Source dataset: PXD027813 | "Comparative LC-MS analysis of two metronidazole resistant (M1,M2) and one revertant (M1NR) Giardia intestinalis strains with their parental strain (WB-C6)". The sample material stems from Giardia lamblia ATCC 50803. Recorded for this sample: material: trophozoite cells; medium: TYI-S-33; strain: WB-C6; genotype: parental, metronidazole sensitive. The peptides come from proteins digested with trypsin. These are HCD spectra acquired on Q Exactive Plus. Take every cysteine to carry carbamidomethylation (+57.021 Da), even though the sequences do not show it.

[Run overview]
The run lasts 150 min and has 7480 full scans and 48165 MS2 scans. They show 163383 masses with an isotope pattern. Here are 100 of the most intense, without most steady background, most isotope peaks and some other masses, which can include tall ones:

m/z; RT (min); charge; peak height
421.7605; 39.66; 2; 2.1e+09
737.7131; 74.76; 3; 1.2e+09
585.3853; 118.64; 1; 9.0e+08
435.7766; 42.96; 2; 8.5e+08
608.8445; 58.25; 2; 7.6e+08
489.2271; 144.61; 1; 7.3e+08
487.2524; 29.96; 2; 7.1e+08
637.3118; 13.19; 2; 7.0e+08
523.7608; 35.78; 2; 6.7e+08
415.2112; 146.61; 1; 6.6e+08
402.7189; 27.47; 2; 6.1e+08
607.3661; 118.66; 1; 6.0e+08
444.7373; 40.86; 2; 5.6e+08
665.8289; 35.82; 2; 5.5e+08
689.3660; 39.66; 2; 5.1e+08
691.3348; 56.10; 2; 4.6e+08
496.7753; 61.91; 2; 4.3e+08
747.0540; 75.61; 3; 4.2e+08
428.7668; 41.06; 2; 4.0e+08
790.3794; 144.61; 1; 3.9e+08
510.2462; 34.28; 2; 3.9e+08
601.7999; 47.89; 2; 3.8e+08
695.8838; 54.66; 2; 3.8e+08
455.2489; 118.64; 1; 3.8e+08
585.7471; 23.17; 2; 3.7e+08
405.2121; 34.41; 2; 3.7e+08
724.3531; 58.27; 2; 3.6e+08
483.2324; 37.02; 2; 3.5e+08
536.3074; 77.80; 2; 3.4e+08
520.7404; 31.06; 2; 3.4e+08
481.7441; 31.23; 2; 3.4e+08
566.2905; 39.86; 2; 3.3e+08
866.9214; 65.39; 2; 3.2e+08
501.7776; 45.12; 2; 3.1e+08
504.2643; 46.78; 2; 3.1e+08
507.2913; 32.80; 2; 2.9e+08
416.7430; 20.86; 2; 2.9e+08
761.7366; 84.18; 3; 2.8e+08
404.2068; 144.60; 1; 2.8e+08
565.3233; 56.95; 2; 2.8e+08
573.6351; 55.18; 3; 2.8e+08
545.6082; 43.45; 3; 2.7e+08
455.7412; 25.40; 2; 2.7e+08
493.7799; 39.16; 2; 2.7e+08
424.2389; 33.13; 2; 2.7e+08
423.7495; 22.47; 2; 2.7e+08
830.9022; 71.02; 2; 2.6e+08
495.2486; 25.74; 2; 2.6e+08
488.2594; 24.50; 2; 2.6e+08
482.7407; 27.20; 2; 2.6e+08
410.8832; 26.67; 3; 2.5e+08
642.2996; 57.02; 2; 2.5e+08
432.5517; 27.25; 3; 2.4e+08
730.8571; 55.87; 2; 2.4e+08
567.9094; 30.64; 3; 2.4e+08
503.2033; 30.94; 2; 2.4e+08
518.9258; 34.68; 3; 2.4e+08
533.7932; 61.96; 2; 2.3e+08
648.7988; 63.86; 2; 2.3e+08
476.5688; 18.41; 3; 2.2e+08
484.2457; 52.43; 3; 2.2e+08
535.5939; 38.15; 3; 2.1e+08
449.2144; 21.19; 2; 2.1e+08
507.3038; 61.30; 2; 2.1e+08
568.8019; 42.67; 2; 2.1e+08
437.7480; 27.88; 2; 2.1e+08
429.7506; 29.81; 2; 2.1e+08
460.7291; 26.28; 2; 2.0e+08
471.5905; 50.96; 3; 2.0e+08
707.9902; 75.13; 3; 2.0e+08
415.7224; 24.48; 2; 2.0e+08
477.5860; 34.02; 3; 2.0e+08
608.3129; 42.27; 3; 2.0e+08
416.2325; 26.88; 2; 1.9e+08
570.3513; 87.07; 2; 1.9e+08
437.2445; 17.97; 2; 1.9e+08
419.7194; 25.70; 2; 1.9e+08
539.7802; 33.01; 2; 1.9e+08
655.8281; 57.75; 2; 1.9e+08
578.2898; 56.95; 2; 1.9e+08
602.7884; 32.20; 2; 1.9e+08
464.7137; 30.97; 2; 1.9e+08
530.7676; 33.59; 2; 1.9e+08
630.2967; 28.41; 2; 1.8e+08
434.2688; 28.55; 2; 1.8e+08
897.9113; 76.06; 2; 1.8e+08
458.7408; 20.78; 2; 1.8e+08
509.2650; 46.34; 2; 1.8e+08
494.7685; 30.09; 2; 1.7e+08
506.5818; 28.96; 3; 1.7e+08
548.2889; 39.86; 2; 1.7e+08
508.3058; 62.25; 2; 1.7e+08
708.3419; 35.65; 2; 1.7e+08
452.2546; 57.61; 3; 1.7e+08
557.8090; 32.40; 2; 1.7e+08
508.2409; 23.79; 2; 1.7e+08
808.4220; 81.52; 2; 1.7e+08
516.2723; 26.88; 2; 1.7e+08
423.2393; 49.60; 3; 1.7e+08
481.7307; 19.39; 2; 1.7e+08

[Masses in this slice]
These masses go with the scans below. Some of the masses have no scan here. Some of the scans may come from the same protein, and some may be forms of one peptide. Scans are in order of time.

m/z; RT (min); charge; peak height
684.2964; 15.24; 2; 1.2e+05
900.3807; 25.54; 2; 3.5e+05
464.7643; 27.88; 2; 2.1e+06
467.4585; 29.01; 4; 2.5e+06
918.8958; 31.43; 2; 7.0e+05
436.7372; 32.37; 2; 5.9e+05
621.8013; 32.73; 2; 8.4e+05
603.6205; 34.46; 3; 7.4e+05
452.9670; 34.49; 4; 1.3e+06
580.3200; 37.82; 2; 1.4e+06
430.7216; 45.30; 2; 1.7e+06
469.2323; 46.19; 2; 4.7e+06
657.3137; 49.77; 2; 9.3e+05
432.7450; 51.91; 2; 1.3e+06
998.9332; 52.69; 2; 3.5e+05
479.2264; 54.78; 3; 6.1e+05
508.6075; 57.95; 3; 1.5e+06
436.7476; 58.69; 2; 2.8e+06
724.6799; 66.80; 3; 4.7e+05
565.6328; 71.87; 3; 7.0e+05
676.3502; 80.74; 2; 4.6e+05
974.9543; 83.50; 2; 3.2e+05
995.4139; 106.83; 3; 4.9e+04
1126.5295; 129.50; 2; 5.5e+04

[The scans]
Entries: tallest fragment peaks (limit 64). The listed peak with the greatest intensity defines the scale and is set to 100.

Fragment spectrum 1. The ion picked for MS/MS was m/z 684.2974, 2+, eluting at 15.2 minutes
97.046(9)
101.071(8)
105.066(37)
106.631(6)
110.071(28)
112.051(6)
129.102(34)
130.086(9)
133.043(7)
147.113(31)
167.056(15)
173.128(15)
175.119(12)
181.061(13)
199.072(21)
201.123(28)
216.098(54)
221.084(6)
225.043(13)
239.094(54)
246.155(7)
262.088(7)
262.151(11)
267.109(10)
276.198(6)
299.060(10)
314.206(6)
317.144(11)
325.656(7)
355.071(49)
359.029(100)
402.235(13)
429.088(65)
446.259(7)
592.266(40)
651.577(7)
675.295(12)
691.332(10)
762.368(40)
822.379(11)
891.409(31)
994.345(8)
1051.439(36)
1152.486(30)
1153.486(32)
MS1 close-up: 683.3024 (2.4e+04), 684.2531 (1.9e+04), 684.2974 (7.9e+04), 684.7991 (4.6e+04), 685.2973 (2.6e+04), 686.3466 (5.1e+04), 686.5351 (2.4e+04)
Potential peptides:
#1 SQTCEAVNSESR, probability 99%
Source protein: Kinase, STE STE11 (GL50803_0016834, A8B7B0)
Identified fragments:
97.046(9) <?>
101.071(8) <Imm-Q>
105.066(37) <?>
106.631(6) <?>
110.071(28) <?>
112.051(6) <?>
129.102(34) <?>
130.086(9) <?>
133.043(7) <Imm-C(cam)>
147.113(31) <?>
167.056(15) <?>
173.128(15) <?>
175.119(12) <y1>
181.061(13) <?>
199.072(21) <b2-NH3>
201.123(28) <?>
216.098(54) <b2>
221.084(6) <?>
225.043(13) <?>
239.094(54) <?>
246.155(7) <?>
262.088(7) <?>
262.151(11) <y2>
267.109(10) <?>
276.198(6) <?>
299.060(10) <?>
314.206(6) <?>
317.144(11) <b3>
325.656(7) <?>
355.071(49) <?>
359.029(100) <?>
402.235(13) <?>
429.088(65) <?>
446.259(7) <?>
592.266(40) <y5>
651.577(7) <?>
675.295(12) <parent-H2O^2+>
691.332(10) <y6>
762.368(40) <y7>
822.379(11) <?>
891.409(31) <y8>
994.345(8) <?>
1051.439(36) <y9>
1152.486(30) <y10>
1153.486(32) <y10 isotope>

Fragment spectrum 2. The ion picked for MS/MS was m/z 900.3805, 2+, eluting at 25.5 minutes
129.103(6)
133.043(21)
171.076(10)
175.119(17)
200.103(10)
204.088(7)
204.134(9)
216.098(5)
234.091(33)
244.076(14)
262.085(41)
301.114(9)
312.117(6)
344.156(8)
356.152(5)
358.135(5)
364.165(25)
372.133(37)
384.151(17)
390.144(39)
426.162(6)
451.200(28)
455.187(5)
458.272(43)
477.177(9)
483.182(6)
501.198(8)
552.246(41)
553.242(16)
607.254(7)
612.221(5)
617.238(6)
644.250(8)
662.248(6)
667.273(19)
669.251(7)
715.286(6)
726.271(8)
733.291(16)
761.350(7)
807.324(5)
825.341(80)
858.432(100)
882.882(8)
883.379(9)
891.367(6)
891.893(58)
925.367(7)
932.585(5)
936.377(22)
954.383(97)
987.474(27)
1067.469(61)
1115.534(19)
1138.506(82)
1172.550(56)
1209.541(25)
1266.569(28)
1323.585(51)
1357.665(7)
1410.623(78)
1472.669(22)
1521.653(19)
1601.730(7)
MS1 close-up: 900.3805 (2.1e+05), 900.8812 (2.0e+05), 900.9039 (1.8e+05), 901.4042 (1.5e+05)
Potential peptides:
#1 CTQSGGAAIEGTDTSCGK, probability 99%
Source protein: VSP (GL50803_00113357, A0A644F7F2)
Identified fragments:
129.103(6) <y1-H2O>
133.043(21) <a1>
171.076(10) <?>
175.119(17) <?>
200.103(10) <?>
204.088(7) <?>
204.134(9) <y2>
216.098(5) <QS internal>
234.091(33) <a2>
244.076(14) <b2-H2O>
262.085(41) <b2>
301.114(9) <?>
312.117(6) <?>
344.156(8) <?>
356.152(5) <?>
358.135(5) <?>
364.165(25) <y3>
372.133(37) <b3-H2O>
384.151(17) <?>
390.144(39) <b3>
426.162(6) <?>
451.200(28) <y4>
455.187(5) <?>
458.272(43) <?>
477.177(9) <b4>
483.182(6) <?>
501.198(8) <?>
552.246(41) <y5>
553.242(16) <?>
607.254(7) <?>
612.221(5) <?>
617.238(6) <?>
644.250(8) <b7-H2O>
662.248(6) <?>
667.273(19) <y6>
669.251(7) <?>
715.286(6) <b8-H2O>
726.271(8) <?>
733.291(16) <b8>
761.350(7) <?>
807.324(5) <y8-H2O>
825.341(80) <y8>
858.432(100) <?>
882.882(8) <?>
883.379(9) <?>
891.367(6) <parent-H2O^2+>
891.893(58) <?>
925.367(7) <?>
932.585(5) <?>
936.377(22) <y9-H2O>
954.383(97) <y9>
987.474(27) <?>
1067.469(61) <y10>
1115.534(19) <?>
1138.506(82) <y11>
1172.550(56) <?>
1209.541(25) <y12>
1266.569(28) <y13>
1323.585(51) <y14>
1357.665(7) <?>
1410.623(78) <y15>
1472.669(22) <?>
1521.653(19) <y16-NH3>
1601.730(7) <?>
Probable co-eluting peptide: QAEDGQGGAEPSSEPVSR (2+, m/z 900.90): y1 at 175.119 | b2 at 200.103 | y4 at 458.272 | b5 at 501.198 | y8 at 858.432 | y9 at 987.474 | y11 at 1115.534 | y12 at 1172.550 | y15 at 1472.669

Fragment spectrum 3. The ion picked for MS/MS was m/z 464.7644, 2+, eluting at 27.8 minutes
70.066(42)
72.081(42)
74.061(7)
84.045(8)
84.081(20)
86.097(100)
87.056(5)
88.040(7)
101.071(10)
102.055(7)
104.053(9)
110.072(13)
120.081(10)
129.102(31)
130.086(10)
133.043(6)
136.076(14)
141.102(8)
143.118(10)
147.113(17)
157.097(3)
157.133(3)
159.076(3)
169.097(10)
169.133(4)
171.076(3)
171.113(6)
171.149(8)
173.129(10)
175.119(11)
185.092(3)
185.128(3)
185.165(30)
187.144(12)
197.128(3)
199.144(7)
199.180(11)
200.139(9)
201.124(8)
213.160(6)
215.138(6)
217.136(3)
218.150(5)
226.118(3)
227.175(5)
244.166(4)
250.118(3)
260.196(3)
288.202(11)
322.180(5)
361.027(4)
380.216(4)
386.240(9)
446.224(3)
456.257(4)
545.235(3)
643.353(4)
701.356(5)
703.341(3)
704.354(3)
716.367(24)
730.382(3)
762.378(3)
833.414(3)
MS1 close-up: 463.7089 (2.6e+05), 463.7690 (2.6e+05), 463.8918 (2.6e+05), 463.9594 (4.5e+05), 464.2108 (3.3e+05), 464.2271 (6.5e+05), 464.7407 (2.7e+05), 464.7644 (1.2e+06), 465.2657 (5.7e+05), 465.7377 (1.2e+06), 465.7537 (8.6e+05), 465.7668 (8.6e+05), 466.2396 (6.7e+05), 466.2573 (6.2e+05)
Potential peptides:
#1 LVGQQDIR, probability 80%
Source protein: Uncharacterized protein (GL50803_0031998, A8BJQ4), if the peptide is right
Identified fragments:
70.066(42) <?>
72.081(42) <Imm-V>
74.061(7) <?>
84.045(8) <Imm-Q-NH3>
84.081(20) <?>
86.097(100) <Imm-L/I>
87.056(5) <?>
88.040(7) <Imm-D>
101.071(10) <Imm-Q>
102.055(7) <?>
104.053(9) <?>
110.072(13) <?>
120.081(10) <?>
129.102(31) <?>
130.086(10) <?>
133.043(6) <?>
136.076(14) <?>
141.102(8) <?>
143.118(10) <?>
147.113(17) <?>
157.097(3) <?>
157.133(3) <?>
159.076(3) <?>
169.097(10) <?>
169.133(4) <?>
171.076(3) <?>
171.113(6) <?>
171.149(8) <?>
173.129(10) <?>
175.119(11) <y1>
185.092(3) <?>
185.128(3) <?>
185.165(30) <a2>
187.144(12) <?>
197.128(3) <?>
199.144(7) <?>
199.180(11) <?>
200.139(9) <?>
201.124(8) <?>
213.160(6) <b2>
215.138(6) <?>
217.136(3) <?>
218.150(5) <?>
226.118(3) <?>
227.175(5) <?>
244.166(4) <?>
250.118(3) <?>
260.196(3) <?>
288.202(11) <y2>
322.180(5) <?>
361.027(4) <?>
380.216(4) <?>
386.240(9) <?>
446.224(3) <?>
456.257(4) <parent-NH3^2+>
545.235(3) <?>
643.353(4) <?>
701.356(5) <?>
703.341(3) <?>
704.354(3) <?>
716.367(24) <y6>
730.382(3) <?>
762.378(3) <?>
833.414(3) <?>

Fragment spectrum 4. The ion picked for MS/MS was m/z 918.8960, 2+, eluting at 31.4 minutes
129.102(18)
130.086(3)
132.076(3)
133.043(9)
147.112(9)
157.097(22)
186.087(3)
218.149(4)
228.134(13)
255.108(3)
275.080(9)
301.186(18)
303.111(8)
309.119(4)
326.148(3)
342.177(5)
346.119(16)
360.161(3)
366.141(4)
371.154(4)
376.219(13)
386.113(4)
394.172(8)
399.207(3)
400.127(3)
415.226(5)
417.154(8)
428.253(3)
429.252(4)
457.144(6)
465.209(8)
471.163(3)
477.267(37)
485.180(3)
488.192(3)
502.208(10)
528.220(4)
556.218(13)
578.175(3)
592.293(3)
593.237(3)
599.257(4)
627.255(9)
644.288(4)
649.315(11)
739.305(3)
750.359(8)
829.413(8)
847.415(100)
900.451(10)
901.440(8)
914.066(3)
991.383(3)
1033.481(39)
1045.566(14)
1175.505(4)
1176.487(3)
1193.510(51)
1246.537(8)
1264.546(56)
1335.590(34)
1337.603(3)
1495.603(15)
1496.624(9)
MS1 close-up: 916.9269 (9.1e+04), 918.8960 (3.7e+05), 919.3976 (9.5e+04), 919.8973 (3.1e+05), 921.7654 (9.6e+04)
Potential peptides:
#1 GVANCAACDAPTGDTGTAK, probability 99%
Source protein: VSP (GL50803_00113357, A0A644F7F2)
Identified fragments:
129.102(18) <a2>
130.086(3) <y1-NH3>
132.076(3) <?>
133.043(9) <Imm-C(cam)>
147.112(9) <y1>
157.097(22) <b2>
186.087(3) <AN internal>
218.149(4) <y2>
228.134(13) <b3>
255.108(3) <?>
275.080(9) <NC internal>
301.186(18) <y3-H2O>
303.111(8) <CAA internal>
309.119(4) <?>
326.148(3) <?>
342.177(5) <b4>
346.119(16) <ANC internal>
360.161(3) <?>
366.141(4) <?>
371.154(4) <PTGD internal>
376.219(13) <y4>
386.113(4) <?>
394.172(8) <?>
399.207(3) <?>
400.127(3) <?>
415.226(5) <?>
417.154(8) <ANCA internal>
428.253(3) <?>
429.252(4) <?>
457.144(6) <?>
465.209(8) <?>
471.163(3) <?>
477.267(37) <y5>
485.180(3) <b5-NH3>
488.192(3) <?>
502.208(10) <b5>
528.220(4) <?>
556.218(13) <b6-NH3>
578.175(3) <?>
592.293(3) <y6>
593.237(3) <?>
599.257(4) <?>
627.255(9) <b7-NH3>
644.288(4) <b7>
649.315(11) <y7>
739.305(3) <y15-H2O^2+>
750.359(8) <y8>
829.413(8) <?>
847.415(100) <y9>
900.451(10) <?>
901.440(8) <?>
914.066(3) <?>
991.383(3) <?>
1033.481(39) <y11>
1045.566(14) <?>
1175.505(4) <y12-H2O>
1176.487(3) <y12-NH3>
1193.510(51) <y12>
1246.537(8) <y13-H2O>
1264.546(56) <y13>
1335.590(34) <y14>
1337.603(3) <?>
1495.603(15) <y15>
1496.624(9) <?>

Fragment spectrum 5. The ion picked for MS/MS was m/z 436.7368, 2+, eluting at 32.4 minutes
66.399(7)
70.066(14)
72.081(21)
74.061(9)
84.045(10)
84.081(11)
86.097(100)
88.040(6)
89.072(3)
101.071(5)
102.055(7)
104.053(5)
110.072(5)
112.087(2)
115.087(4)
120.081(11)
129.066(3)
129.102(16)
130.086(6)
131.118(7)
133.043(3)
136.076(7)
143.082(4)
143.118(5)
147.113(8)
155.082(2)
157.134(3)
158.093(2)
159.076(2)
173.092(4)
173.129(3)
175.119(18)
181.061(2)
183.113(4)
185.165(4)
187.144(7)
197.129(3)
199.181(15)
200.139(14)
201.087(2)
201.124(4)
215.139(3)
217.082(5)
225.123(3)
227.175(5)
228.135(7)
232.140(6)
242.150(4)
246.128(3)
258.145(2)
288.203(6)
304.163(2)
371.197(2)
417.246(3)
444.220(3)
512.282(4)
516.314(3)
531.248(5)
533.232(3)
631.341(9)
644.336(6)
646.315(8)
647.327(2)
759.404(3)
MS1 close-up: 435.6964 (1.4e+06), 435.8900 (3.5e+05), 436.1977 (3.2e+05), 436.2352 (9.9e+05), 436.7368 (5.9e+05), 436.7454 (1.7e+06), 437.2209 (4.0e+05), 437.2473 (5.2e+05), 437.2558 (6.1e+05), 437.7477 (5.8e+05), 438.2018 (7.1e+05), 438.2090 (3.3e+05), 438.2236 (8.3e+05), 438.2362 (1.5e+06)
Potential peptides:
#1 NLISPDGR at M+1, probability 65%
Source protein: Uncharacterized protein (GL50803_0031998, A8BJQ4), if the peptide is right
Identified fragments:
66.399(7) <?>
70.066(14) <Imm-P>
72.081(21) <?>
74.061(9) <?>
84.045(10) <?>
84.081(11) <?>
86.097(100) <Imm-L/I>
88.040(6) <Imm-D>
89.072(3) <?>
101.071(5) <?>
102.055(7) <?>
104.053(5) <?>
110.072(5) <?>
112.087(2) <Imm-R-NH3>
115.087(4) <?>
120.081(11) <?>
129.066(3) <?>
129.102(16) <?>
130.086(6) <?>
131.118(7) <?>
133.043(3) <?>
136.076(7) <?>
143.082(4) <?>
143.118(5) <?>
147.113(8) <?>
155.082(2) <?>
157.134(3) <?>
158.093(2) <y1-NH3>
159.076(2) <?>
173.092(4) <?>
173.129(3) <?>
175.119(18) <y1>
181.061(2) <?>
183.113(4) <?>
185.165(4) <?>
187.144(7) <?>
197.129(3) <?>
199.181(15) <?>
200.139(14) <a2>
201.087(2) <?>
201.124(4) <?>
215.139(3) <?>
217.082(5) <?>
225.123(3) <?>
227.175(5) <?>
228.135(7) <b2>
232.140(6) <y2>
242.150(4) <?>
246.128(3) <?>
258.145(2) <?>
288.203(6) <?>
304.163(2) <?>
371.197(2) <?>
417.246(3) <?>
444.220(3) <y4>
512.282(4) <?>
516.314(3) <?>
531.248(5) <y5>
533.232(3) <?>
631.341(9) <?>
644.336(6) <y6>
646.315(8) <?>
647.327(2) <?>
759.404(3) <?>

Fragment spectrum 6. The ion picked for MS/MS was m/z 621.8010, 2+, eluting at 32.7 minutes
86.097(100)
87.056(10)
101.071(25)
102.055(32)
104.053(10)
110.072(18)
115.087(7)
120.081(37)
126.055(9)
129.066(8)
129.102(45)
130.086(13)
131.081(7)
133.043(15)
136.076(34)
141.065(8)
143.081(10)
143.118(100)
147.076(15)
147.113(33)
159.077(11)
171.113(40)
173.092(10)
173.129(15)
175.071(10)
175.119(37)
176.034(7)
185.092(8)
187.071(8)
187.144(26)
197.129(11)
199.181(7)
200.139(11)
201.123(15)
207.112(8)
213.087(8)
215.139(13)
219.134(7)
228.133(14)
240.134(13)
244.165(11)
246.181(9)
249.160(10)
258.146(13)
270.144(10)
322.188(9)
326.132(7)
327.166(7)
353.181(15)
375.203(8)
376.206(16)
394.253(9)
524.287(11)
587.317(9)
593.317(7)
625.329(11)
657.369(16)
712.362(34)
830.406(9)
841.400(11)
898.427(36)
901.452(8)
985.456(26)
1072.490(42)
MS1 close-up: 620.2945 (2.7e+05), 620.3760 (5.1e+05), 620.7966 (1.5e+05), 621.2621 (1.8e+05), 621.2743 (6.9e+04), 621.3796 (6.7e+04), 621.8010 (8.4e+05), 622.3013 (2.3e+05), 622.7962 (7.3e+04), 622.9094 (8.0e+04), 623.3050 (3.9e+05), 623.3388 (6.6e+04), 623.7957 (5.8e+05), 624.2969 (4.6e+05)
Potential peptides:
#1 GISSGESTSYVR, probability 99%
Source protein: Uncharacterized protein (GL50803_0027896, A0A644FD57)
Identified fragments:
86.097(100) <Imm-L/I>
87.056(10) <?>
101.071(25) <?>
102.055(32) <Imm-E>
104.053(10) <?>
110.072(18) <?>
115.087(7) <?>
120.081(37) <?>
126.055(9) <?>
129.066(8) <?>
129.102(45) <?>
130.086(13) <?>
131.081(7) <?>
133.043(15) <?>
136.076(34) <Imm-Y>
141.065(8) <?>
143.081(10) <?>
143.118(100) <a2>
147.076(15) <SS-CO internal>
147.113(33) <?>
159.077(11) <GE-CO internal>
171.113(40) <b2>
173.092(10) <?>
173.129(15) <IS-CO internal>
175.071(10) <SS internal>
175.119(37) <y1>
176.034(7) <?>
185.092(8) <?>
187.071(8) <GE internal>
187.144(26) <?>
197.129(11) <?>
199.181(7) <?>
200.139(11) <?>
201.123(15) <IS internal>
207.112(8) <?>
213.087(8) <?>
215.139(13) <?>
219.134(7) <?>
228.133(14) <?>
240.134(13) <b3-H2O>
244.165(11) <?>
246.181(9) <?>
249.160(10) <?>
258.146(13) <b3>
270.144(10) <?>
322.188(9) <?>
326.132(7) <?>
327.166(7) <b4-H2O>
353.181(15) <?>
375.203(8) <?>
376.206(16) <?>
394.253(9) <?>
524.287(11) <y4>
587.317(9) <?>
593.317(7) <?>
625.329(11) <y5>
657.369(16) <?>
712.362(34) <y6>
830.406(9) <?>
841.400(11) <y7>
898.427(36) <y8>
901.452(8) <?>
985.456(26) <y9>
1072.490(42) <y10>

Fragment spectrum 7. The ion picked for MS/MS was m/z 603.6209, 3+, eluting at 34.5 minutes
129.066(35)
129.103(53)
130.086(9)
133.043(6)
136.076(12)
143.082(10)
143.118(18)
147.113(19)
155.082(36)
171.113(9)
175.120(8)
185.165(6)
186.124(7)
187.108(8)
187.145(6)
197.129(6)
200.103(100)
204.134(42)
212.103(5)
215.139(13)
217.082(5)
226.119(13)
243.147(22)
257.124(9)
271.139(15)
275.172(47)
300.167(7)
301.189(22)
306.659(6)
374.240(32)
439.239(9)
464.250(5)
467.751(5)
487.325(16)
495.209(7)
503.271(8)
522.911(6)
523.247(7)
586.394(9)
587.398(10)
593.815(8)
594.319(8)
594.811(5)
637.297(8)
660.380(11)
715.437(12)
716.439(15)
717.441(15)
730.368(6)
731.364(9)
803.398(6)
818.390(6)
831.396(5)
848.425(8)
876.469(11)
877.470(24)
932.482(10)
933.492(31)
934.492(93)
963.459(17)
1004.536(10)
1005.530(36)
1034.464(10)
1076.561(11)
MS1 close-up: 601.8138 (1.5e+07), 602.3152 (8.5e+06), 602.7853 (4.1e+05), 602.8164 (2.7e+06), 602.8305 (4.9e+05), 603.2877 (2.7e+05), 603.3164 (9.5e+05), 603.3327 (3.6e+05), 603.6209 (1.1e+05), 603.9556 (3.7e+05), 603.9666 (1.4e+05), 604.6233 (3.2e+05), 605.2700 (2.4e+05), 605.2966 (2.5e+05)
Potential peptides:
#1 IEHCSFCSKPVYPGK, probability 85%
Source protein: Ribosomal protein L24e (GL50803_0014869, A8B7P2)
Identified fragments:
129.066(35) <?>
129.103(53) <y1-H2O>
130.086(9) <y1-NH3>
133.043(6) <Imm-C(cam)>
136.076(12) <Imm-Y>
143.082(10) <?>
143.118(18) <?>
147.113(19) <y1>
155.082(36) <?>
171.113(9) <?>
175.120(8) <?>
185.165(6) <?>
186.124(7) <y2-H2O>
187.108(8) <y2-NH3>
187.145(6) <?>
197.129(6) <?>
200.103(100) <?>
204.134(42) <y2>
212.103(5) <?>
215.139(13) <a2>
217.082(5) <?>
226.119(13) <?>
243.147(22) <?>
257.124(9) <?>
271.139(15) <?>
275.172(47) <?>
300.167(7) <?>
301.189(22) <y3>
306.659(6) <?>
374.240(32) <?>
439.239(9) <?>
464.250(5) <y4>
467.751(5) <?>
487.325(16) <?>
495.209(7) <?>
503.271(8) <?>
522.911(6) <y13^3+>
523.247(7) <y13^3+ isotope>
586.394(9) <?>
587.398(10) <?>
593.815(8) <?>
594.319(8) <?>
594.811(5) <?>
637.297(8) <?>
660.380(11) <?>
715.437(12) <?>
716.439(15) <?>
717.441(15) <?>
730.368(6) <?>
731.364(9) <?>
803.398(6) <?>
818.390(6) <?>
831.396(5) <?>
848.425(8) <?>
876.469(11) <?>
877.470(24) <?>
932.482(10) <?>
933.492(31) <?>
934.492(93) <?>
963.459(17) <?>
1004.536(10) <?>
1005.530(36) <?>
1034.464(10) <?>
1076.561(11) <?>

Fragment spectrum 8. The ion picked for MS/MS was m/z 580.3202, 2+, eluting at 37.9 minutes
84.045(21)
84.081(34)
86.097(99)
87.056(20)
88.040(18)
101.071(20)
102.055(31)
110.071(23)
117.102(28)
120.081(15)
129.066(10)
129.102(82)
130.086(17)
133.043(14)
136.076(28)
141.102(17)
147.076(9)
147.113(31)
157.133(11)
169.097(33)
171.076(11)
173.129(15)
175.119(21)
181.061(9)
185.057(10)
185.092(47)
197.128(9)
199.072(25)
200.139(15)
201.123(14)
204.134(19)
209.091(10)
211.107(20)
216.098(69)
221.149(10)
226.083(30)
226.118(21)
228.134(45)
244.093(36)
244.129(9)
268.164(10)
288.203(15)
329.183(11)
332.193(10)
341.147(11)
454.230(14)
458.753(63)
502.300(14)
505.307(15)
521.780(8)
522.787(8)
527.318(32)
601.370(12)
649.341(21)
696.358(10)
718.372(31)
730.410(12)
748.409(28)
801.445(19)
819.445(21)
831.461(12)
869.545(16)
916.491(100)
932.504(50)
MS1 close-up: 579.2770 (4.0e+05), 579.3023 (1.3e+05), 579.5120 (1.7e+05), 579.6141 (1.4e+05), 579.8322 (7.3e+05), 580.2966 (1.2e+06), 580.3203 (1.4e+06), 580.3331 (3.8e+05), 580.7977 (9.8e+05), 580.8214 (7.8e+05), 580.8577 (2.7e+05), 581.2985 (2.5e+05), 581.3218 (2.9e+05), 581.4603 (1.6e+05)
Potential peptides:
#1 VQTLSEGLQGK, probability 99%
Source protein: Uncharacterized protein (GL50803_0031998, A8BJQ4)
Identified fragments:
84.045(21) <Imm-E-H2O>
84.081(34) <Imm-K-NH3>
86.097(99) <Imm-L/I>
87.056(20) <?>
88.040(18) <?>
101.071(20) <Imm-Q>
102.055(31) <Imm-E>
110.071(23) <?>
117.102(28) <?>
120.081(15) <?>
129.066(10) <?>
129.102(82) <y1-H2O>
130.086(17) <y1-NH3>
133.043(14) <?>
136.076(28) <?>
141.102(17) <?>
147.076(9) <?>
147.113(31) <y1>
157.133(11) <?>
169.097(33) <?>
171.076(11) <?>
173.129(15) <?>
175.119(21) <?>
181.061(9) <?>
185.057(10) <?>
185.092(47) <?>
197.128(9) <?>
199.072(25) <?>
200.139(15) <a2>
201.123(14) <?>
204.134(19) <y2>
209.091(10) <?>
211.107(20) <b2-NH3>
216.098(69) <?>
221.149(10) <?>
226.083(30) <?>
226.118(21) <?>
228.134(45) <b2>
244.093(36) <?>
244.129(9) <?>
268.164(10) <?>
288.203(15) <?>
329.183(11) <b3>
332.193(10) <y3>
341.147(11) <?>
454.230(14) <?>
458.753(63) <?>
502.300(14) <y5>
505.307(15) <?>
521.780(8) <y10-H2O^2+>
522.787(8) <?>
527.318(32) <?>
601.370(12) <?>
649.341(21) <?>
696.358(10) <?>
718.372(31) <y7>
730.410(12) <?>
748.409(28) <?>
801.445(19) <?>
819.445(21) <?>
831.461(12) <y8>
869.545(16) <?>
916.491(100) <?>
932.504(50) <y9>

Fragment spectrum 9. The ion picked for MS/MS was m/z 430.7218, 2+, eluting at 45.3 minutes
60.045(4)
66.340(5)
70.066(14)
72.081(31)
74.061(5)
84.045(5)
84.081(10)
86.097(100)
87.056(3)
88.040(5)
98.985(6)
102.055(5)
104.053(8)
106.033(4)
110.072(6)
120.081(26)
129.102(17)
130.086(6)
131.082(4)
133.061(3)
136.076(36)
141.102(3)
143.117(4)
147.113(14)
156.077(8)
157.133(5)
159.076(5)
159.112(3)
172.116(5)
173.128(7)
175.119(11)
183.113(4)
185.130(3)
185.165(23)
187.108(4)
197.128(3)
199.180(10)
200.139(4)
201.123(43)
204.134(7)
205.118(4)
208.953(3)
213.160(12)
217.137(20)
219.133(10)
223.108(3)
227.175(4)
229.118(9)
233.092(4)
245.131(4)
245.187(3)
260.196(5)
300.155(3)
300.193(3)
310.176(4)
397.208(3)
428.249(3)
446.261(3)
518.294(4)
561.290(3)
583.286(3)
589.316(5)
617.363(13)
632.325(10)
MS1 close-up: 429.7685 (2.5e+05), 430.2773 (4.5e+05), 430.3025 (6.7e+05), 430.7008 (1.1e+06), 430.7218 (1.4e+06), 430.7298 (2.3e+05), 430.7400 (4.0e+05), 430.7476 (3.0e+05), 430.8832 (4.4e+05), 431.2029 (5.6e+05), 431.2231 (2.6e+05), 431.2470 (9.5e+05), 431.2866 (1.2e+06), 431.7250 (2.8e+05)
Potential peptides:
#1 DLADLEGK, probability 99%
Source protein: Ankyrin repeat protein 1 (GL50803_0015587, A8B9H7)
Identified fragments:
60.045(4) <?>
66.340(5) <?>
70.066(14) <?>
72.081(31) <?>
74.061(5) <?>
84.045(5) <Imm-E-H2O>
84.081(10) <Imm-K-NH3>
86.097(100) <Imm-L/I>
87.056(3) <?>
88.040(5) <a1>
98.985(6) <?>
102.055(5) <Imm-E>
104.053(8) <?>
106.033(4) <?>
110.072(6) <?>
120.081(26) <?>
129.102(17) <y1-H2O>
130.086(6) <y1-NH3>
131.082(4) <?>
133.061(3) <?>
136.076(36) <?>
141.102(3) <?>
143.117(4) <?>
147.113(14) <y1>
156.077(8) <?>
157.133(5) <?>
159.076(5) <?>
159.112(3) <?>
172.116(5) <?>
173.128(7) <?>
175.119(11) <?>
183.113(4) <?>
185.130(3) <?>
185.165(23) <?>
187.108(4) <y2-NH3>
197.128(3) <?>
199.180(10) <?>
200.139(4) <?>
201.123(43) <a2>
204.134(7) <y2>
205.118(4) <?>
208.953(3) <?>
213.160(12) <?>
217.137(20) <?>
219.133(10) <?>
223.108(3) <?>
227.175(4) <?>
229.118(9) <b2>
233.092(4) <?>
245.131(4) <?>
245.187(3) <?>
260.196(5) <?>
300.155(3) <b3>
300.193(3) <?>
310.176(4) <?>
397.208(3) <?>
428.249(3) <y4-H2O>
446.261(3) <y4>
518.294(4) <?>
561.290(3) <y5>
583.286(3) <?>
589.316(5) <?>
617.363(13) <?>
632.325(10) <y6>

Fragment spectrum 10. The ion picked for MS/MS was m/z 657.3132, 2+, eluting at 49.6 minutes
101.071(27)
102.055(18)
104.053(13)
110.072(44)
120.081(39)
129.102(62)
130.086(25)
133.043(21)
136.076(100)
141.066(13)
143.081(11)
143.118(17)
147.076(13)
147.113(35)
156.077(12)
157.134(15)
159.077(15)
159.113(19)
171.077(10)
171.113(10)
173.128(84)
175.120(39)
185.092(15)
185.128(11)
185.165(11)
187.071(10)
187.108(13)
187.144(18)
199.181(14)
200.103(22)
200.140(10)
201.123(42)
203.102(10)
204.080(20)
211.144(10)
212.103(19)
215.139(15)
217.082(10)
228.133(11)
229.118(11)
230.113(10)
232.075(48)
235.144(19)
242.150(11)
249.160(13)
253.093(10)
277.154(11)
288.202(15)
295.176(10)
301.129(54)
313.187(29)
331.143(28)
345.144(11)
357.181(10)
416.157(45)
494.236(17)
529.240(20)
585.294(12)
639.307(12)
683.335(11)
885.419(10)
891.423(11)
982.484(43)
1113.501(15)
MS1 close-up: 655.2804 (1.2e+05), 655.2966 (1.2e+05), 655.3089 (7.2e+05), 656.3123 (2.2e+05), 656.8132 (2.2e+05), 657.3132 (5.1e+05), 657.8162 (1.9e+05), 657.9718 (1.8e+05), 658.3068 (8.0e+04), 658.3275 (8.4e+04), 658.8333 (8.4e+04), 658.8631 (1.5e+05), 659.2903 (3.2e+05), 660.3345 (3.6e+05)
Potential peptides:
#1 SLDSDLTYANSK, probability 90%
Source protein: Uncharacterized protein (GL50803_0027896, A0A644FD57)
Identified fragments:
101.071(27) <?>
102.055(18) <?>
104.053(13) <?>
110.072(44) <?>
120.081(39) <?>
129.102(62) <y1-H2O>
130.086(25) <y1-NH3>
133.043(21) <?>
136.076(100) <Imm-Y>
141.066(13) <?>
143.081(11) <?>
143.118(17) <?>
147.076(13) <?>
147.113(35) <y1>
156.077(12) <?>
157.134(15) <?>
159.077(15) <?>
159.113(19) <?>
171.077(10) <?>
171.113(10) <?>
173.128(84) <a2>
175.120(39) <?>
185.092(15) <?>
185.128(11) <?>
185.165(11) <?>
187.071(10) <?>
187.108(13) <?>
187.144(18) <?>
199.181(14) <?>
200.103(22) <?>
200.140(10) <?>
201.123(42) <b2>
203.102(10) <?>
204.080(20) <?>
211.144(10) <?>
212.103(19) <?>
215.139(15) <?>
217.082(10) <?>
228.133(11) <?>
229.118(11) <?>
230.113(10) <?>
232.075(48) <?>
235.144(19) <?>
242.150(11) <?>
249.160(13) <?>
253.093(10) <?>
277.154(11) <?>
288.202(15) <?>
295.176(10) <?>
301.129(54) <?>
313.187(29) <?>
331.143(28) <?>
345.144(11) <?>
357.181(10) <?>
416.157(45) <?>
494.236(17) <?>
529.240(20) <?>
585.294(12) <?>
639.307(12) <?>
683.335(11) <y6>
885.419(10) <?>
891.423(11) <?>
982.484(43) <?>
1113.501(15) <y10>

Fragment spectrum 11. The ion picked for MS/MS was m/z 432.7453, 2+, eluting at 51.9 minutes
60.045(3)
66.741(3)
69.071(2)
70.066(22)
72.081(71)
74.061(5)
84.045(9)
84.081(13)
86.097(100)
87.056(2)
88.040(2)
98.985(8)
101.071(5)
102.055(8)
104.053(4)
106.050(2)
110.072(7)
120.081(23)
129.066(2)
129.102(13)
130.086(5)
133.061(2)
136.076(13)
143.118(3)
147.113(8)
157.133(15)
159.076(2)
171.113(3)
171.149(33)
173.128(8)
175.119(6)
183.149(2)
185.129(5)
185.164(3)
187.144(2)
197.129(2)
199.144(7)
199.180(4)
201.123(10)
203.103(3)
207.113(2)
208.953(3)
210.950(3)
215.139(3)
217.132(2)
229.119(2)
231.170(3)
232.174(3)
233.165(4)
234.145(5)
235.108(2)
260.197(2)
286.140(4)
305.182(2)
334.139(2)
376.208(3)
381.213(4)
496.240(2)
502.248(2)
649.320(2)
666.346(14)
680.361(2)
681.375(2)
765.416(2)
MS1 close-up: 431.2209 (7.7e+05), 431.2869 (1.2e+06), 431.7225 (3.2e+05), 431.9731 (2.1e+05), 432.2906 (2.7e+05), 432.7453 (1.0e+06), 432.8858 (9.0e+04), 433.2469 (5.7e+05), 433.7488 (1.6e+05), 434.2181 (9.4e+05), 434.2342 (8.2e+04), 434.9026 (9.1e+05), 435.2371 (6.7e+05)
Potential peptides: no confident match

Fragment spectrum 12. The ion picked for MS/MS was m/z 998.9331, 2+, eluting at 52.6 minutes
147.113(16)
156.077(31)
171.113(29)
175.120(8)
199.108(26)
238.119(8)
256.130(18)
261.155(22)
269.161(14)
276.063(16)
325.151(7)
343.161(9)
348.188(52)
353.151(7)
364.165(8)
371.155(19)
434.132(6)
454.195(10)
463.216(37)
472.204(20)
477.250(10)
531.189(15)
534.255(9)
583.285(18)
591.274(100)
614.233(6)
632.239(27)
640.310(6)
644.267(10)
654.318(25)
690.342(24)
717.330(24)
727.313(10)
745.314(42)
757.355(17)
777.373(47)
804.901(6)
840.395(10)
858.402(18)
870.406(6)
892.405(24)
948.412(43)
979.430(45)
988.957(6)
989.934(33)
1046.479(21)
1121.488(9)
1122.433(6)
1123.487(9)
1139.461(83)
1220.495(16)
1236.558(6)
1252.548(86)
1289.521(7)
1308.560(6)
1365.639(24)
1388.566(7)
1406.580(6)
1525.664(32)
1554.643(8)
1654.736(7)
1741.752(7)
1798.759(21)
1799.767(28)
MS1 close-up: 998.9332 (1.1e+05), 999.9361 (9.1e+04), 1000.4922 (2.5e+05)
Potential peptides:
#1 TPGSECILCSDSVGADSNK, probability 99%
Source protein: VSP (GL50803_00113357, A0A644F7F2)
Identified fragments:
147.113(16) <y1>
156.077(31) <?>
171.113(29) <a2>
175.120(8) <?>
199.108(26) <b2>
238.119(8) <b3-H2O>
256.130(18) <b3>
261.155(22) <y2>
269.161(14) <?>
276.063(16) <?>
325.151(7) <b4-H2O>
343.161(9) <b4>
348.188(52) <y3>
353.151(7) <?>
364.165(8) <?>
371.155(19) <PGSE internal>
434.132(6) <GSEC internal>
454.195(10) <b5-H2O>
463.216(37) <y4>
472.204(20) <b5>
477.250(10) <?>
531.189(15) <PGSEC internal>
534.255(9) <y5>
583.285(18) <?>
591.274(100) <y6>
614.233(6) <?>
632.239(27) <b6>
640.310(6) <?>
644.267(10) <PGSECI internal>
654.318(25) <?>
690.342(24) <y7>
717.330(24) <?>
727.313(10) <b7-H2O>
745.314(42) <b7>
757.355(17) <?>
777.373(47) <y8>
804.901(6) <?>
840.395(10) <b8-H2O>
858.402(18) <b8>
870.406(6) <?>
892.405(24) <y9>
948.412(43) <y18^2+>
979.430(45) <y10>
988.957(6) <?>
989.934(33) <parent-H2O^2+>
1046.479(21) <?>
1121.488(9) <?>
1122.433(6) <y11-NH3>
1123.487(9) <?>
1139.461(83) <y11>
1220.495(16) <b11>
1236.558(6) <?>
1252.548(86) <y12>
1289.521(7) <b12-H2O>
1308.560(6) <?>
1365.639(24) <y13>
1388.566(7) <?>
1406.580(6) <b13>
1525.664(32) <y14>
1554.643(8) <?>
1654.736(7) <?>
1741.752(7) <y16>
1798.759(21) <y17>
1799.767(28) <y17 isotope>

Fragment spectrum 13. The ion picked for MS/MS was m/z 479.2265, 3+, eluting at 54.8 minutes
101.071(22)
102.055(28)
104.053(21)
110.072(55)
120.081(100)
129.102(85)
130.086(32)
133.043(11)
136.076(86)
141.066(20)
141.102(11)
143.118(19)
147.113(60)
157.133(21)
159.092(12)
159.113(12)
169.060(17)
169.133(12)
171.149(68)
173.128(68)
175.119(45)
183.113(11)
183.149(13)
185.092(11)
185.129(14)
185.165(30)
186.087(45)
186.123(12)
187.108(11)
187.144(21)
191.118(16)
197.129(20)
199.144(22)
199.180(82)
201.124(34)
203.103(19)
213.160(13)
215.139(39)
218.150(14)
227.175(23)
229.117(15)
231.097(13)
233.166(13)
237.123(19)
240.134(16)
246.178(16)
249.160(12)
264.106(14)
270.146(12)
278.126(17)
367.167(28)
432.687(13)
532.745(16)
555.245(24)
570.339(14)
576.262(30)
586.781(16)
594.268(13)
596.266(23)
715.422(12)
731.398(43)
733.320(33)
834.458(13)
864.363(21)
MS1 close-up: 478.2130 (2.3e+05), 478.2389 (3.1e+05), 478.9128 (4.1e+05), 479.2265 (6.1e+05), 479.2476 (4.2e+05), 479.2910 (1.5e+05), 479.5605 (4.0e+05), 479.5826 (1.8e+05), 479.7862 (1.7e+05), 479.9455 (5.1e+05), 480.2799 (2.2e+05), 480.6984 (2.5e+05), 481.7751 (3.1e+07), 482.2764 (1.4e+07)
Potential peptides:
#1 ANVSSLMHEYER, probability 99%
Source protein: Uncharacterized protein (GL50803_0031998, A8BJQ4)
Identified fragments:
101.071(22) <?>
102.055(28) <Imm-E>
104.053(21) <Imm-M>
110.072(55) <Imm-H>
120.081(100) <?>
129.102(85) <?>
130.086(32) <?>
133.043(11) <?>
136.076(86) <Imm-Y>
141.066(20) <?>
141.102(11) <?>
143.118(19) <?>
147.113(60) <?>
157.133(21) <?>
159.092(12) <?>
159.113(12) <?>
169.060(17) <b2-NH3>
169.133(12) <?>
171.149(68) <?>
173.128(68) <?>
175.119(45) <y1>
183.113(11) <?>
183.149(13) <?>
185.092(11) <?>
185.129(14) <?>
185.165(30) <?>
186.087(45) <b2>
186.123(12) <?>
187.108(11) <?>
187.144(21) <?>
191.118(16) <?>
197.129(20) <?>
199.144(22) <?>
199.180(82) <?>
201.124(34) <?>
203.103(19) <?>
213.160(13) <?>
215.139(39) <?>
218.150(14) <?>
227.175(23) <?>
229.117(15) <?>
231.097(13) <?>
233.166(13) <?>
237.123(19) <?>
240.134(16) <?>
246.178(16) <?>
249.160(12) <?>
264.106(14) <?>
270.146(12) <?>
278.126(17) <?>
367.167(28) <y5^2+>
432.687(13) <y6^2+>
532.745(16) <y8^2+>
555.245(24) <?>
570.339(14) <?>
576.262(30) <y9^2+>
586.781(16) <?>
594.268(13) <?>
596.266(23) <y4>
715.422(12) <?>
731.398(43) <?>
733.320(33) <y5>
834.458(13) <?>
864.363(21) <y6>

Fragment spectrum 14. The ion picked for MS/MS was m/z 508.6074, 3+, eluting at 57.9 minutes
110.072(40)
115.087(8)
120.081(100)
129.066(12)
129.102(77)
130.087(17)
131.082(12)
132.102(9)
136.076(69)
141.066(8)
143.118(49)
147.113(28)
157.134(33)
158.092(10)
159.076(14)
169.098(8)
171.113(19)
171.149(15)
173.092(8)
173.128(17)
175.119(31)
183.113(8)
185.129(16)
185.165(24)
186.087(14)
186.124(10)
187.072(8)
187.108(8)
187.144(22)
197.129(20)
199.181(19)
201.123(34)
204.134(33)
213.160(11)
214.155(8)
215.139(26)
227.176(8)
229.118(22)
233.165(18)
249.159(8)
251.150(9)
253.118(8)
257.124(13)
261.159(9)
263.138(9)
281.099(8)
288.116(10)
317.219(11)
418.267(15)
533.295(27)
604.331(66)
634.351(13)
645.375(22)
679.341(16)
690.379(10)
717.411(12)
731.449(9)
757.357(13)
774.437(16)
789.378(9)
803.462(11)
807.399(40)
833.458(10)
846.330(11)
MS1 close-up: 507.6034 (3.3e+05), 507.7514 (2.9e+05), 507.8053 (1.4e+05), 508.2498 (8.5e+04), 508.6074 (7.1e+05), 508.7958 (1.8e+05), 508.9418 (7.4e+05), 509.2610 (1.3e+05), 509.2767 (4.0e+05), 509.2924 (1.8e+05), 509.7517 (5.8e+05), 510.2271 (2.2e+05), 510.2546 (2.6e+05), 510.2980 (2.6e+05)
Potential peptides:
#1 LLHDAEAGLADTIGK, probability 99%
Source protein: Ankyrin repeat protein 1 (GL50803_0015587, A8B9H7)
Identified fragments:
110.072(40) <Imm-H>
115.087(8) <?>
120.081(100) <?>
129.066(12) <?>
129.102(77) <y1-H2O>
130.087(17) <y1-NH3>
131.082(12) <?>
132.102(9) <?>
136.076(69) <?>
141.066(8) <?>
143.118(49) <?>
147.113(28) <y1>
157.134(33) <?>
158.092(10) <?>
159.076(14) <?>
169.098(8) <?>
171.113(19) <?>
171.149(15) <?>
173.092(8) <?>
173.128(17) <?>
175.119(31) <?>
183.113(8) <?>
185.129(16) <?>
185.165(24) <?>
186.087(14) <?>
186.124(10) <y2-H2O>
187.072(8) <?>
187.108(8) <y2-NH3>
187.144(22) <?>
197.129(20) <?>
199.181(19) <a2>
201.123(34) <y4-NH3^2+>
204.134(33) <y2>
213.160(11) <?>
214.155(8) <?>
215.139(26) <?>
227.176(8) <b2>
229.118(22) <?>
233.165(18) <?>
249.159(8) <?>
251.150(9) <?>
253.118(8) <?>
257.124(13) <?>
261.159(9) <?>
263.138(9) <?>
281.099(8) <?>
288.116(10) <?>
317.219(11) <y3>
418.267(15) <y4>
533.295(27) <y5>
604.331(66) <y6>
634.351(13) <?>
645.375(22) <?>
679.341(16) <b6>
690.379(10) <?>
717.411(12) <y7>
731.449(9) <?>
757.357(13) <?>
774.437(16) <y8>
789.378(9) <?>
803.462(11) <?>
807.399(40) <b8>
833.458(10) <?>
846.330(11) <?>

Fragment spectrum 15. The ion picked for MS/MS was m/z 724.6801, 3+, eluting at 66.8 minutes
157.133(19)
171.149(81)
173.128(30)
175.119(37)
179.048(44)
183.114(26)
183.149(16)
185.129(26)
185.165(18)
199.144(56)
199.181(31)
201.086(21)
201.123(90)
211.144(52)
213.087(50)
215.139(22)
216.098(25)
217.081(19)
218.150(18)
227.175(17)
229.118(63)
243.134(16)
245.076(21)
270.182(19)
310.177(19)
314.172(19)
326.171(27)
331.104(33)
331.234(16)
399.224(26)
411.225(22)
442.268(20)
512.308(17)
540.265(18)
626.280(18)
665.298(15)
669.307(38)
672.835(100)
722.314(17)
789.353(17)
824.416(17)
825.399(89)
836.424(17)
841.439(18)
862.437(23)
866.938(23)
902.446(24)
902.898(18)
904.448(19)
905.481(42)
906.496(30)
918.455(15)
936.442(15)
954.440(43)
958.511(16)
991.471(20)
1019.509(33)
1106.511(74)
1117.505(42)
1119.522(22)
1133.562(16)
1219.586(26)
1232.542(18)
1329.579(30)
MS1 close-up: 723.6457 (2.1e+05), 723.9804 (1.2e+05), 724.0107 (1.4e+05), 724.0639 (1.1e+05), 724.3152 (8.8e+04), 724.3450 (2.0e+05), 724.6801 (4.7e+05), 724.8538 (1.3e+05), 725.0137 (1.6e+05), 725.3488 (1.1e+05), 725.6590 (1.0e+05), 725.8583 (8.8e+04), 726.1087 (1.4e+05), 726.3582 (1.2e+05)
Potential peptides:
#1 VVAEITNNPDYEGVEETYK at M+2, probability 99%
Source protein: Uncharacterized protein (GL50803_0031998, A8BJQ4)
Identified fragments:
157.133(19) <?>
171.149(81) <a2>
173.128(30) <?>
175.119(37) <?>
179.048(44) <?>
183.114(26) <?>
183.149(16) <?>
185.129(26) <?>
185.165(18) <?>
199.144(56) <b2>
199.181(31) <?>
201.086(21) <?>
201.123(90) <?>
211.144(52) <?>
213.087(50) <?>
215.139(22) <?>
216.098(25) <?>
217.081(19) <?>
218.150(18) <?>
227.175(17) <?>
229.118(63) <?>
243.134(16) <?>
245.076(21) <?>
270.182(19) <b3>
310.177(19) <y2>
314.172(19) <AEI internal>
326.171(27) <?>
331.104(33) <?>
331.234(16) <?>
399.224(26) <b4>
411.225(22) <y3>
442.268(20) <?>
512.308(17) <b5>
540.265(18) <y4>
626.280(18) <?>
665.298(15) <y11^2+>
669.307(38) <y5>
672.835(100) <?>
722.314(17) <y12^2+>
789.353(17) <?>
824.416(17) <b8-NH3>
825.399(89) <y7>
836.424(17) <?>
841.439(18) <b8>
862.437(23) <?>
866.938(23) <?>
902.446(24) <?>
902.898(18) <?>
904.448(19) <?>
905.481(42) <?>
906.496(30) <?>
918.455(15) <?>
936.442(15) <y8-H2O>
954.440(43) <y8>
958.511(16) <?>
991.471(20) <?>
1019.509(33) <?>
1106.511(74) <?>
1117.505(42) <y9>
1119.522(22) <?>
1133.562(16) <?>
1219.586(26) <?>
1232.542(18) <y10>
1329.579(30) <y11>

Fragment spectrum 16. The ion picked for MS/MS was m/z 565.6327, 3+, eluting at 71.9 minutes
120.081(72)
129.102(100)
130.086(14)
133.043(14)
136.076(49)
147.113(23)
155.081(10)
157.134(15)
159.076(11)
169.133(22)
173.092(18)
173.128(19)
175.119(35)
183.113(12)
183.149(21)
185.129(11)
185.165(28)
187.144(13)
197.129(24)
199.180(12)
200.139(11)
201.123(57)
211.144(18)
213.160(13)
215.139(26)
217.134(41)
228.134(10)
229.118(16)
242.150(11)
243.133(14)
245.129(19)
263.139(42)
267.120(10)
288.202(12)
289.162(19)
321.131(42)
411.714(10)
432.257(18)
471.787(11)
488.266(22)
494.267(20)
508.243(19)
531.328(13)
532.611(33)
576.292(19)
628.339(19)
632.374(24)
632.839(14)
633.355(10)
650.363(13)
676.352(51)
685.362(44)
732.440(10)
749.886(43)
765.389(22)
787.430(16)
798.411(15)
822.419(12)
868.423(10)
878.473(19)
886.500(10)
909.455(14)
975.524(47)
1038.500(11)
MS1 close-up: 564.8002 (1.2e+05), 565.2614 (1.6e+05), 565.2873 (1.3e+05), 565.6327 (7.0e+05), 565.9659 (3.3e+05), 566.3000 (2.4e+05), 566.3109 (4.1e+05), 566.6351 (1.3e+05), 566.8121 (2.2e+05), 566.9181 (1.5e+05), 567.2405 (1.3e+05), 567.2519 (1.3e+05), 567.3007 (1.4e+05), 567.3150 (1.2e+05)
Potential peptides:
#1 VPFSILESHGPLENR, probability 99%
Source protein: Uncharacterized protein (GL50803_0027896, A0A644FD57)
Identified fragments:
120.081(72) <Imm-F>
129.102(100) <?>
130.086(14) <?>
133.043(14) <?>
136.076(49) <?>
147.113(23) <?>
155.081(10) <?>
157.134(15) <?>
159.076(11) <?>
169.133(22) <a2>
173.092(18) <?>
173.128(19) <?>
175.119(35) <y1>
183.113(12) <?>
183.149(21) <?>
185.129(11) <?>
185.165(28) <?>
187.144(13) <?>
197.129(24) <b2>
199.180(12) <?>
200.139(11) <?>
201.123(57) <?>
211.144(18) <?>
213.160(13) <?>
215.139(26) <?>
217.134(41) <?>
228.134(10) <?>
229.118(16) <?>
242.150(11) <?>
243.133(14) <?>
245.129(19) <?>
263.139(42) <?>
267.120(10) <?>
288.202(12) <?>
289.162(19) <y2>
321.131(42) <?>
411.714(10) <y7^2+>
432.257(18) <?>
471.787(11) <?>
488.266(22) <?>
494.267(20) <?>
508.243(19) <?>
531.328(13) <?>
532.611(33) <y14^3+>
576.292(19) <y10^2+>
628.339(19) <y5>
632.374(24) <?>
632.839(14) <y11^2+>
633.355(10) <?>
650.363(13) <?>
676.352(51) <y12^2+>
685.362(44) <y6>
732.440(10) <?>
749.886(43) <y13^2+>
765.389(22) <?>
787.430(16) <?>
798.411(15) <y14^2+>
822.419(12) <y7>
868.423(10) <?>
878.473(19) <?>
886.500(10) <?>
909.455(14) <y8>
975.524(47) <?>
1038.500(11) <y9>

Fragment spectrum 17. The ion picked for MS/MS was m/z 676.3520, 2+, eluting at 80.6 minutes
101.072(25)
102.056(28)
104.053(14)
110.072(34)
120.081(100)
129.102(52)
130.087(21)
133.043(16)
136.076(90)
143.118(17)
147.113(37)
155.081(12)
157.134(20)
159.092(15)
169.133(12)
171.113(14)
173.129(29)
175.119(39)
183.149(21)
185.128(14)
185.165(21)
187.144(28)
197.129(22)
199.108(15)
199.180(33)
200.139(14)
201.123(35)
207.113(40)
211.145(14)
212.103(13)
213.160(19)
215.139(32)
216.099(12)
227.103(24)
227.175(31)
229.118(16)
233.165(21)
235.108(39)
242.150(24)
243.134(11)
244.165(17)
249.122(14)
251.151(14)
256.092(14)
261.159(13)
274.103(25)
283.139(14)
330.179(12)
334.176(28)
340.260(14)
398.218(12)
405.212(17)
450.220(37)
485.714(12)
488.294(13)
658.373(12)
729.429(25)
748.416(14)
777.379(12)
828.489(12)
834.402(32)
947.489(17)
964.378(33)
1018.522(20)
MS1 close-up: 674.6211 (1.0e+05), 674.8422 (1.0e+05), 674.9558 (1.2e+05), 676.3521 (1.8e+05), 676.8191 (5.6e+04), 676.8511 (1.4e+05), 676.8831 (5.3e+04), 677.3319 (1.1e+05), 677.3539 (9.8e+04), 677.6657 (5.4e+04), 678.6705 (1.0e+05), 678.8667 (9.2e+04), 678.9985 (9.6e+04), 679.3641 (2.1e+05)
Potential peptides:
#1 SFVALGGMEELAK, probability 99%
Source protein: Uncharacterized protein (GL50803_0027896, A0A644FD57)
Identified fragments:
101.072(25) <?>
102.056(28) <Imm-E>
104.053(14) <Imm-M>
110.072(34) <?>
120.081(100) <Imm-F>
129.102(52) <y1-H2O>
130.087(21) <y1-NH3>
133.043(16) <?>
136.076(90) <?>
143.118(17) <?>
147.113(37) <y1>
155.081(12) <?>
157.134(20) <?>
159.092(15) <?>
169.133(12) <?>
171.113(14) <?>
173.129(29) <?>
175.119(39) <?>
183.149(21) <?>
185.128(14) <?>
185.165(21) <?>
187.144(28) <?>
197.129(22) <?>
199.108(15) <?>
199.180(33) <?>
200.139(14) <y2-H2O>
201.123(35) <y2-NH3>
207.113(40) <a2>
211.145(14) <?>
212.103(13) <?>
213.160(19) <?>
215.139(32) <?>
216.099(12) <?>
227.103(24) <?>
227.175(31) <?>
229.118(16) <?>
233.165(21) <?>
235.108(39) <b2>
242.150(24) <ALG internal>
243.134(11) <?>
244.165(17) <?>
249.122(14) <?>
251.151(14) <?>
256.092(14) <?>
261.159(13) <?>
274.103(25) <?>
283.139(14) <?>
330.179(12) <?>
334.176(28) <b3>
340.260(14) <?>
398.218(12) <?>
405.212(17) <b4>
450.220(37) <?>
485.714(12) <?>
488.294(13) <?>
658.373(12) <?>
729.429(25) <?>
748.416(14) <?>
777.379(12) <y7>
828.489(12) <?>
834.402(32) <y8>
947.489(17) <y9>
964.378(33) <?>
1018.522(20) <y10>

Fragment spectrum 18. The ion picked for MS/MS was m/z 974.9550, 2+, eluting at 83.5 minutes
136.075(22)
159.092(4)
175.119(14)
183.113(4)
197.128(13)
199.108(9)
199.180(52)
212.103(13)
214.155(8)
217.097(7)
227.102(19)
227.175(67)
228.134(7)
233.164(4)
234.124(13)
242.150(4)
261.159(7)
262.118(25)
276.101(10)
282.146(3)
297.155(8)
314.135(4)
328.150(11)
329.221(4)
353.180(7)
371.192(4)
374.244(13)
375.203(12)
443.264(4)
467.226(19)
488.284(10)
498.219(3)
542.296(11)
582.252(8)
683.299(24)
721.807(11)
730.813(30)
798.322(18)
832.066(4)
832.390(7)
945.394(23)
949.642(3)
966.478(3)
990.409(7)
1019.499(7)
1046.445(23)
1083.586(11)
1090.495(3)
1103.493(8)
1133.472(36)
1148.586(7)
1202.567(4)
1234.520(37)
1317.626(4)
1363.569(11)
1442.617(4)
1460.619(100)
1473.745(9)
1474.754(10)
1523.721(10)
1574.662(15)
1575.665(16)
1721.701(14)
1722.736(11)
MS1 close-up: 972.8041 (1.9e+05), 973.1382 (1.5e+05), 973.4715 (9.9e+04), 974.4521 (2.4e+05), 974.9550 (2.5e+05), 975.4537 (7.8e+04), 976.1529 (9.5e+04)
Potential peptides:
#1 ILFNPETSTFDTDYER at M+1, probability 99%
Source protein: Uncharacterized protein (GL50803_0027896, A0A644FD57)
Identified fragments:
136.075(22) <Imm-Y>
159.092(4) <?>
175.119(14) <y1>
183.113(4) <?>
197.128(13) <?>
199.108(9) <PE-CO internal>
199.180(52) <a2>
212.103(13) <NP internal>
214.155(8) <?>
217.097(7) <?>
227.102(19) <PE internal>
227.175(67) <b2>
228.134(7) <?>
233.164(4) <LF-CO internal>
234.124(13) <FN-CO internal>
242.150(4) <?>
261.159(7) <LF internal>
262.118(25) <FN internal>
276.101(10) <?>
282.146(3) <?>
297.155(8) <?>
314.135(4) <?>
328.150(11) <PET internal>
329.221(4) <?>
353.180(7) <?>
371.192(4) <?>
374.244(13) <b3>
375.203(12) <LFN internal>
443.264(4) <?>
467.226(19) <y3>
488.284(10) <b4>
498.219(3) <?>
542.296(11) <?>
582.252(8) <y4>
683.299(24) <y5>
721.807(11) <y12-H2O^2+>
730.813(30) <y12^2+>
798.322(18) <y6>
832.066(4) <?>
832.390(7) <?>
945.394(23) <y7>
949.642(3) <?>
966.478(3) <?>
990.409(7) <?>
1019.499(7) <?>
1046.445(23) <y8>
1083.586(11) <?>
1090.495(3) <?>
1103.493(8) <?>
1133.472(36) <y9>
1148.586(7) <?>
1202.567(4) <?>
1234.520(37) <y10>
1317.626(4) <?>
1363.569(11) <y11>
1442.617(4) <y12-H2O>
1460.619(100) <y12>
1473.745(9) <?>
1474.754(10) <?>
1523.721(10) <?>
1574.662(15) <y13>
1575.665(16) <y13 isotope>
1721.701(14) <?>
1722.736(11) <?>

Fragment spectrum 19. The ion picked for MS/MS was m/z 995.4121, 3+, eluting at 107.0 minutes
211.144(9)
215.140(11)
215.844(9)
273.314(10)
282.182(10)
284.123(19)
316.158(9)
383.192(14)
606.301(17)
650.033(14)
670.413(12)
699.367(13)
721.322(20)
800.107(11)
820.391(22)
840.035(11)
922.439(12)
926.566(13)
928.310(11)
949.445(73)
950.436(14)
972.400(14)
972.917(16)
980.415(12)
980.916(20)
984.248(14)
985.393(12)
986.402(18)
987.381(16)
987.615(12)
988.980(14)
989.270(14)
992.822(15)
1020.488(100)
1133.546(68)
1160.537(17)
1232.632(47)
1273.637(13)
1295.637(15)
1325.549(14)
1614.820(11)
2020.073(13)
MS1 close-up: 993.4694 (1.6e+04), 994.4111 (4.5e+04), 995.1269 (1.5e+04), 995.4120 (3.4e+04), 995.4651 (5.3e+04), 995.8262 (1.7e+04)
Potential peptides: not identified

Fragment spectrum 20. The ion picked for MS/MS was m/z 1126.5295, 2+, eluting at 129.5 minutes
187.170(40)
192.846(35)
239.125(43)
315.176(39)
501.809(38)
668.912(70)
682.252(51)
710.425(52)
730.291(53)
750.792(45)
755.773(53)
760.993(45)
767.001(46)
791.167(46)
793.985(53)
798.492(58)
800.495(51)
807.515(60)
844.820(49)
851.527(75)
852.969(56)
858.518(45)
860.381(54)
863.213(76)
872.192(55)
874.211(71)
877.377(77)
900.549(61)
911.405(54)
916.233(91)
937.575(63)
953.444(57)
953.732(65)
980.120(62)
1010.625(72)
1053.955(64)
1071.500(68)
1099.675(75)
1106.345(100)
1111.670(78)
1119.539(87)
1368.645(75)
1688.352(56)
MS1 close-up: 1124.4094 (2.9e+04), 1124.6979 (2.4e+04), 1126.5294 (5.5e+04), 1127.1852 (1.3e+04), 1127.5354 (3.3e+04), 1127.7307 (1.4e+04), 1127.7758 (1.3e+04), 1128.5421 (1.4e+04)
Potential peptides: no confident match

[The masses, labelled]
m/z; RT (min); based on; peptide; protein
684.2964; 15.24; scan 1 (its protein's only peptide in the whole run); SQTCEAVNSESR; Kinase, STE STE11 (A8B7B0) (rests on one peptide)
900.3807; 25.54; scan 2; CTQSGGAAIEGTDTSCGK; VSP (A0A644F7F2)
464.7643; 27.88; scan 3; LVGQQDIR (uncertain); Uncharacterized protein (A8BJQ4), if the peptide is right
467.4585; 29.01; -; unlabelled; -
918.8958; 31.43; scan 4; GVANCAACDAPTGDTGTAK; VSP (A0A644F7F2)
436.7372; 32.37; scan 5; NLISPDGR at M+1 (uncertain); Uncharacterized protein (A8BJQ4), if the peptide is right
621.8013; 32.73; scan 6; GISSGESTSYVR; Uncharacterized protein (A0A644FD57)
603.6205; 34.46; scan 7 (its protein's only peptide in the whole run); IEHCSFCSKPVYPGK; Ribosomal protein L24e (A8B7P2) (rests on one peptide)
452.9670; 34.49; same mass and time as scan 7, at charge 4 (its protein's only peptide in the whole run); IEHCSFCSKPVYPGK; Ribosomal protein L24e (A8B7P2) (rests on one peptide)
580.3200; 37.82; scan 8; VQTLSEGLQGK; Uncharacterized protein (A8BJQ4)
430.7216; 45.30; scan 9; DLADLEGK; Ankyrin repeat protein 1 (A8B9H7)
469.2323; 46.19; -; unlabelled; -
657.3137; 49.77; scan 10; SLDSDLTYANSK; Uncharacterized protein (A0A644FD57)
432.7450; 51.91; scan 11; unlabelled; -
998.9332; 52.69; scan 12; TPGSECILCSDSVGADSNK; VSP (A0A644F7F2)
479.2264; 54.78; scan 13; ANVSSLMHEYER; Uncharacterized protein (A8BJQ4)
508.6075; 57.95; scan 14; LLHDAEAGLADTIGK; Ankyrin repeat protein 1 (A8B9H7)
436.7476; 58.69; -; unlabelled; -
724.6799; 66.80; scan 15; VVAEITNNPDYEGVEETYK at M+2; Uncharacterized protein (A8BJQ4)
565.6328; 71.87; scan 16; VPFSILESHGPLENR; Uncharacterized protein (A0A644FD57)
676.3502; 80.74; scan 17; SFVALGGMEELAK; Uncharacterized protein (A0A644FD57)
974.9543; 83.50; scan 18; ILFNPETSTFDTDYER at M+1; Uncharacterized protein (A0A644FD57)
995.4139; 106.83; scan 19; unlabelled; -
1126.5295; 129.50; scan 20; unlabelled; -

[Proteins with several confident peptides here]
- Scans 2, 4 and 12: 3 peptides of VSP (GL50803_00113357, A0A644F7F2). These scans cover residues 106-123 and 174-211 of its 1480 residues.
- Scans 6, 10, 16, 17 and 18: 5 peptides of Uncharacterized protein (GL50803_0027896, A0A644FD57). These scans cover residues 95-106, 114-126, 366-380, 1013-1024 and 1270-1285 of its 1883 residues.
- Scans 8, 13 and 15: 3 peptides of Uncharacterized protein (GL50803_0031998, A8BJQ4). These scans cover residues 399-429 and 720-730 of its 841 residues. Scans 3 and 5 may belong here too.
- Scans 9 and 14: 2 peptides of Ankyrin repeat protein 1 (GL50803_0015587, A8B9H7). These scans cover residues 186-200 and 217-224 of its 257 residues.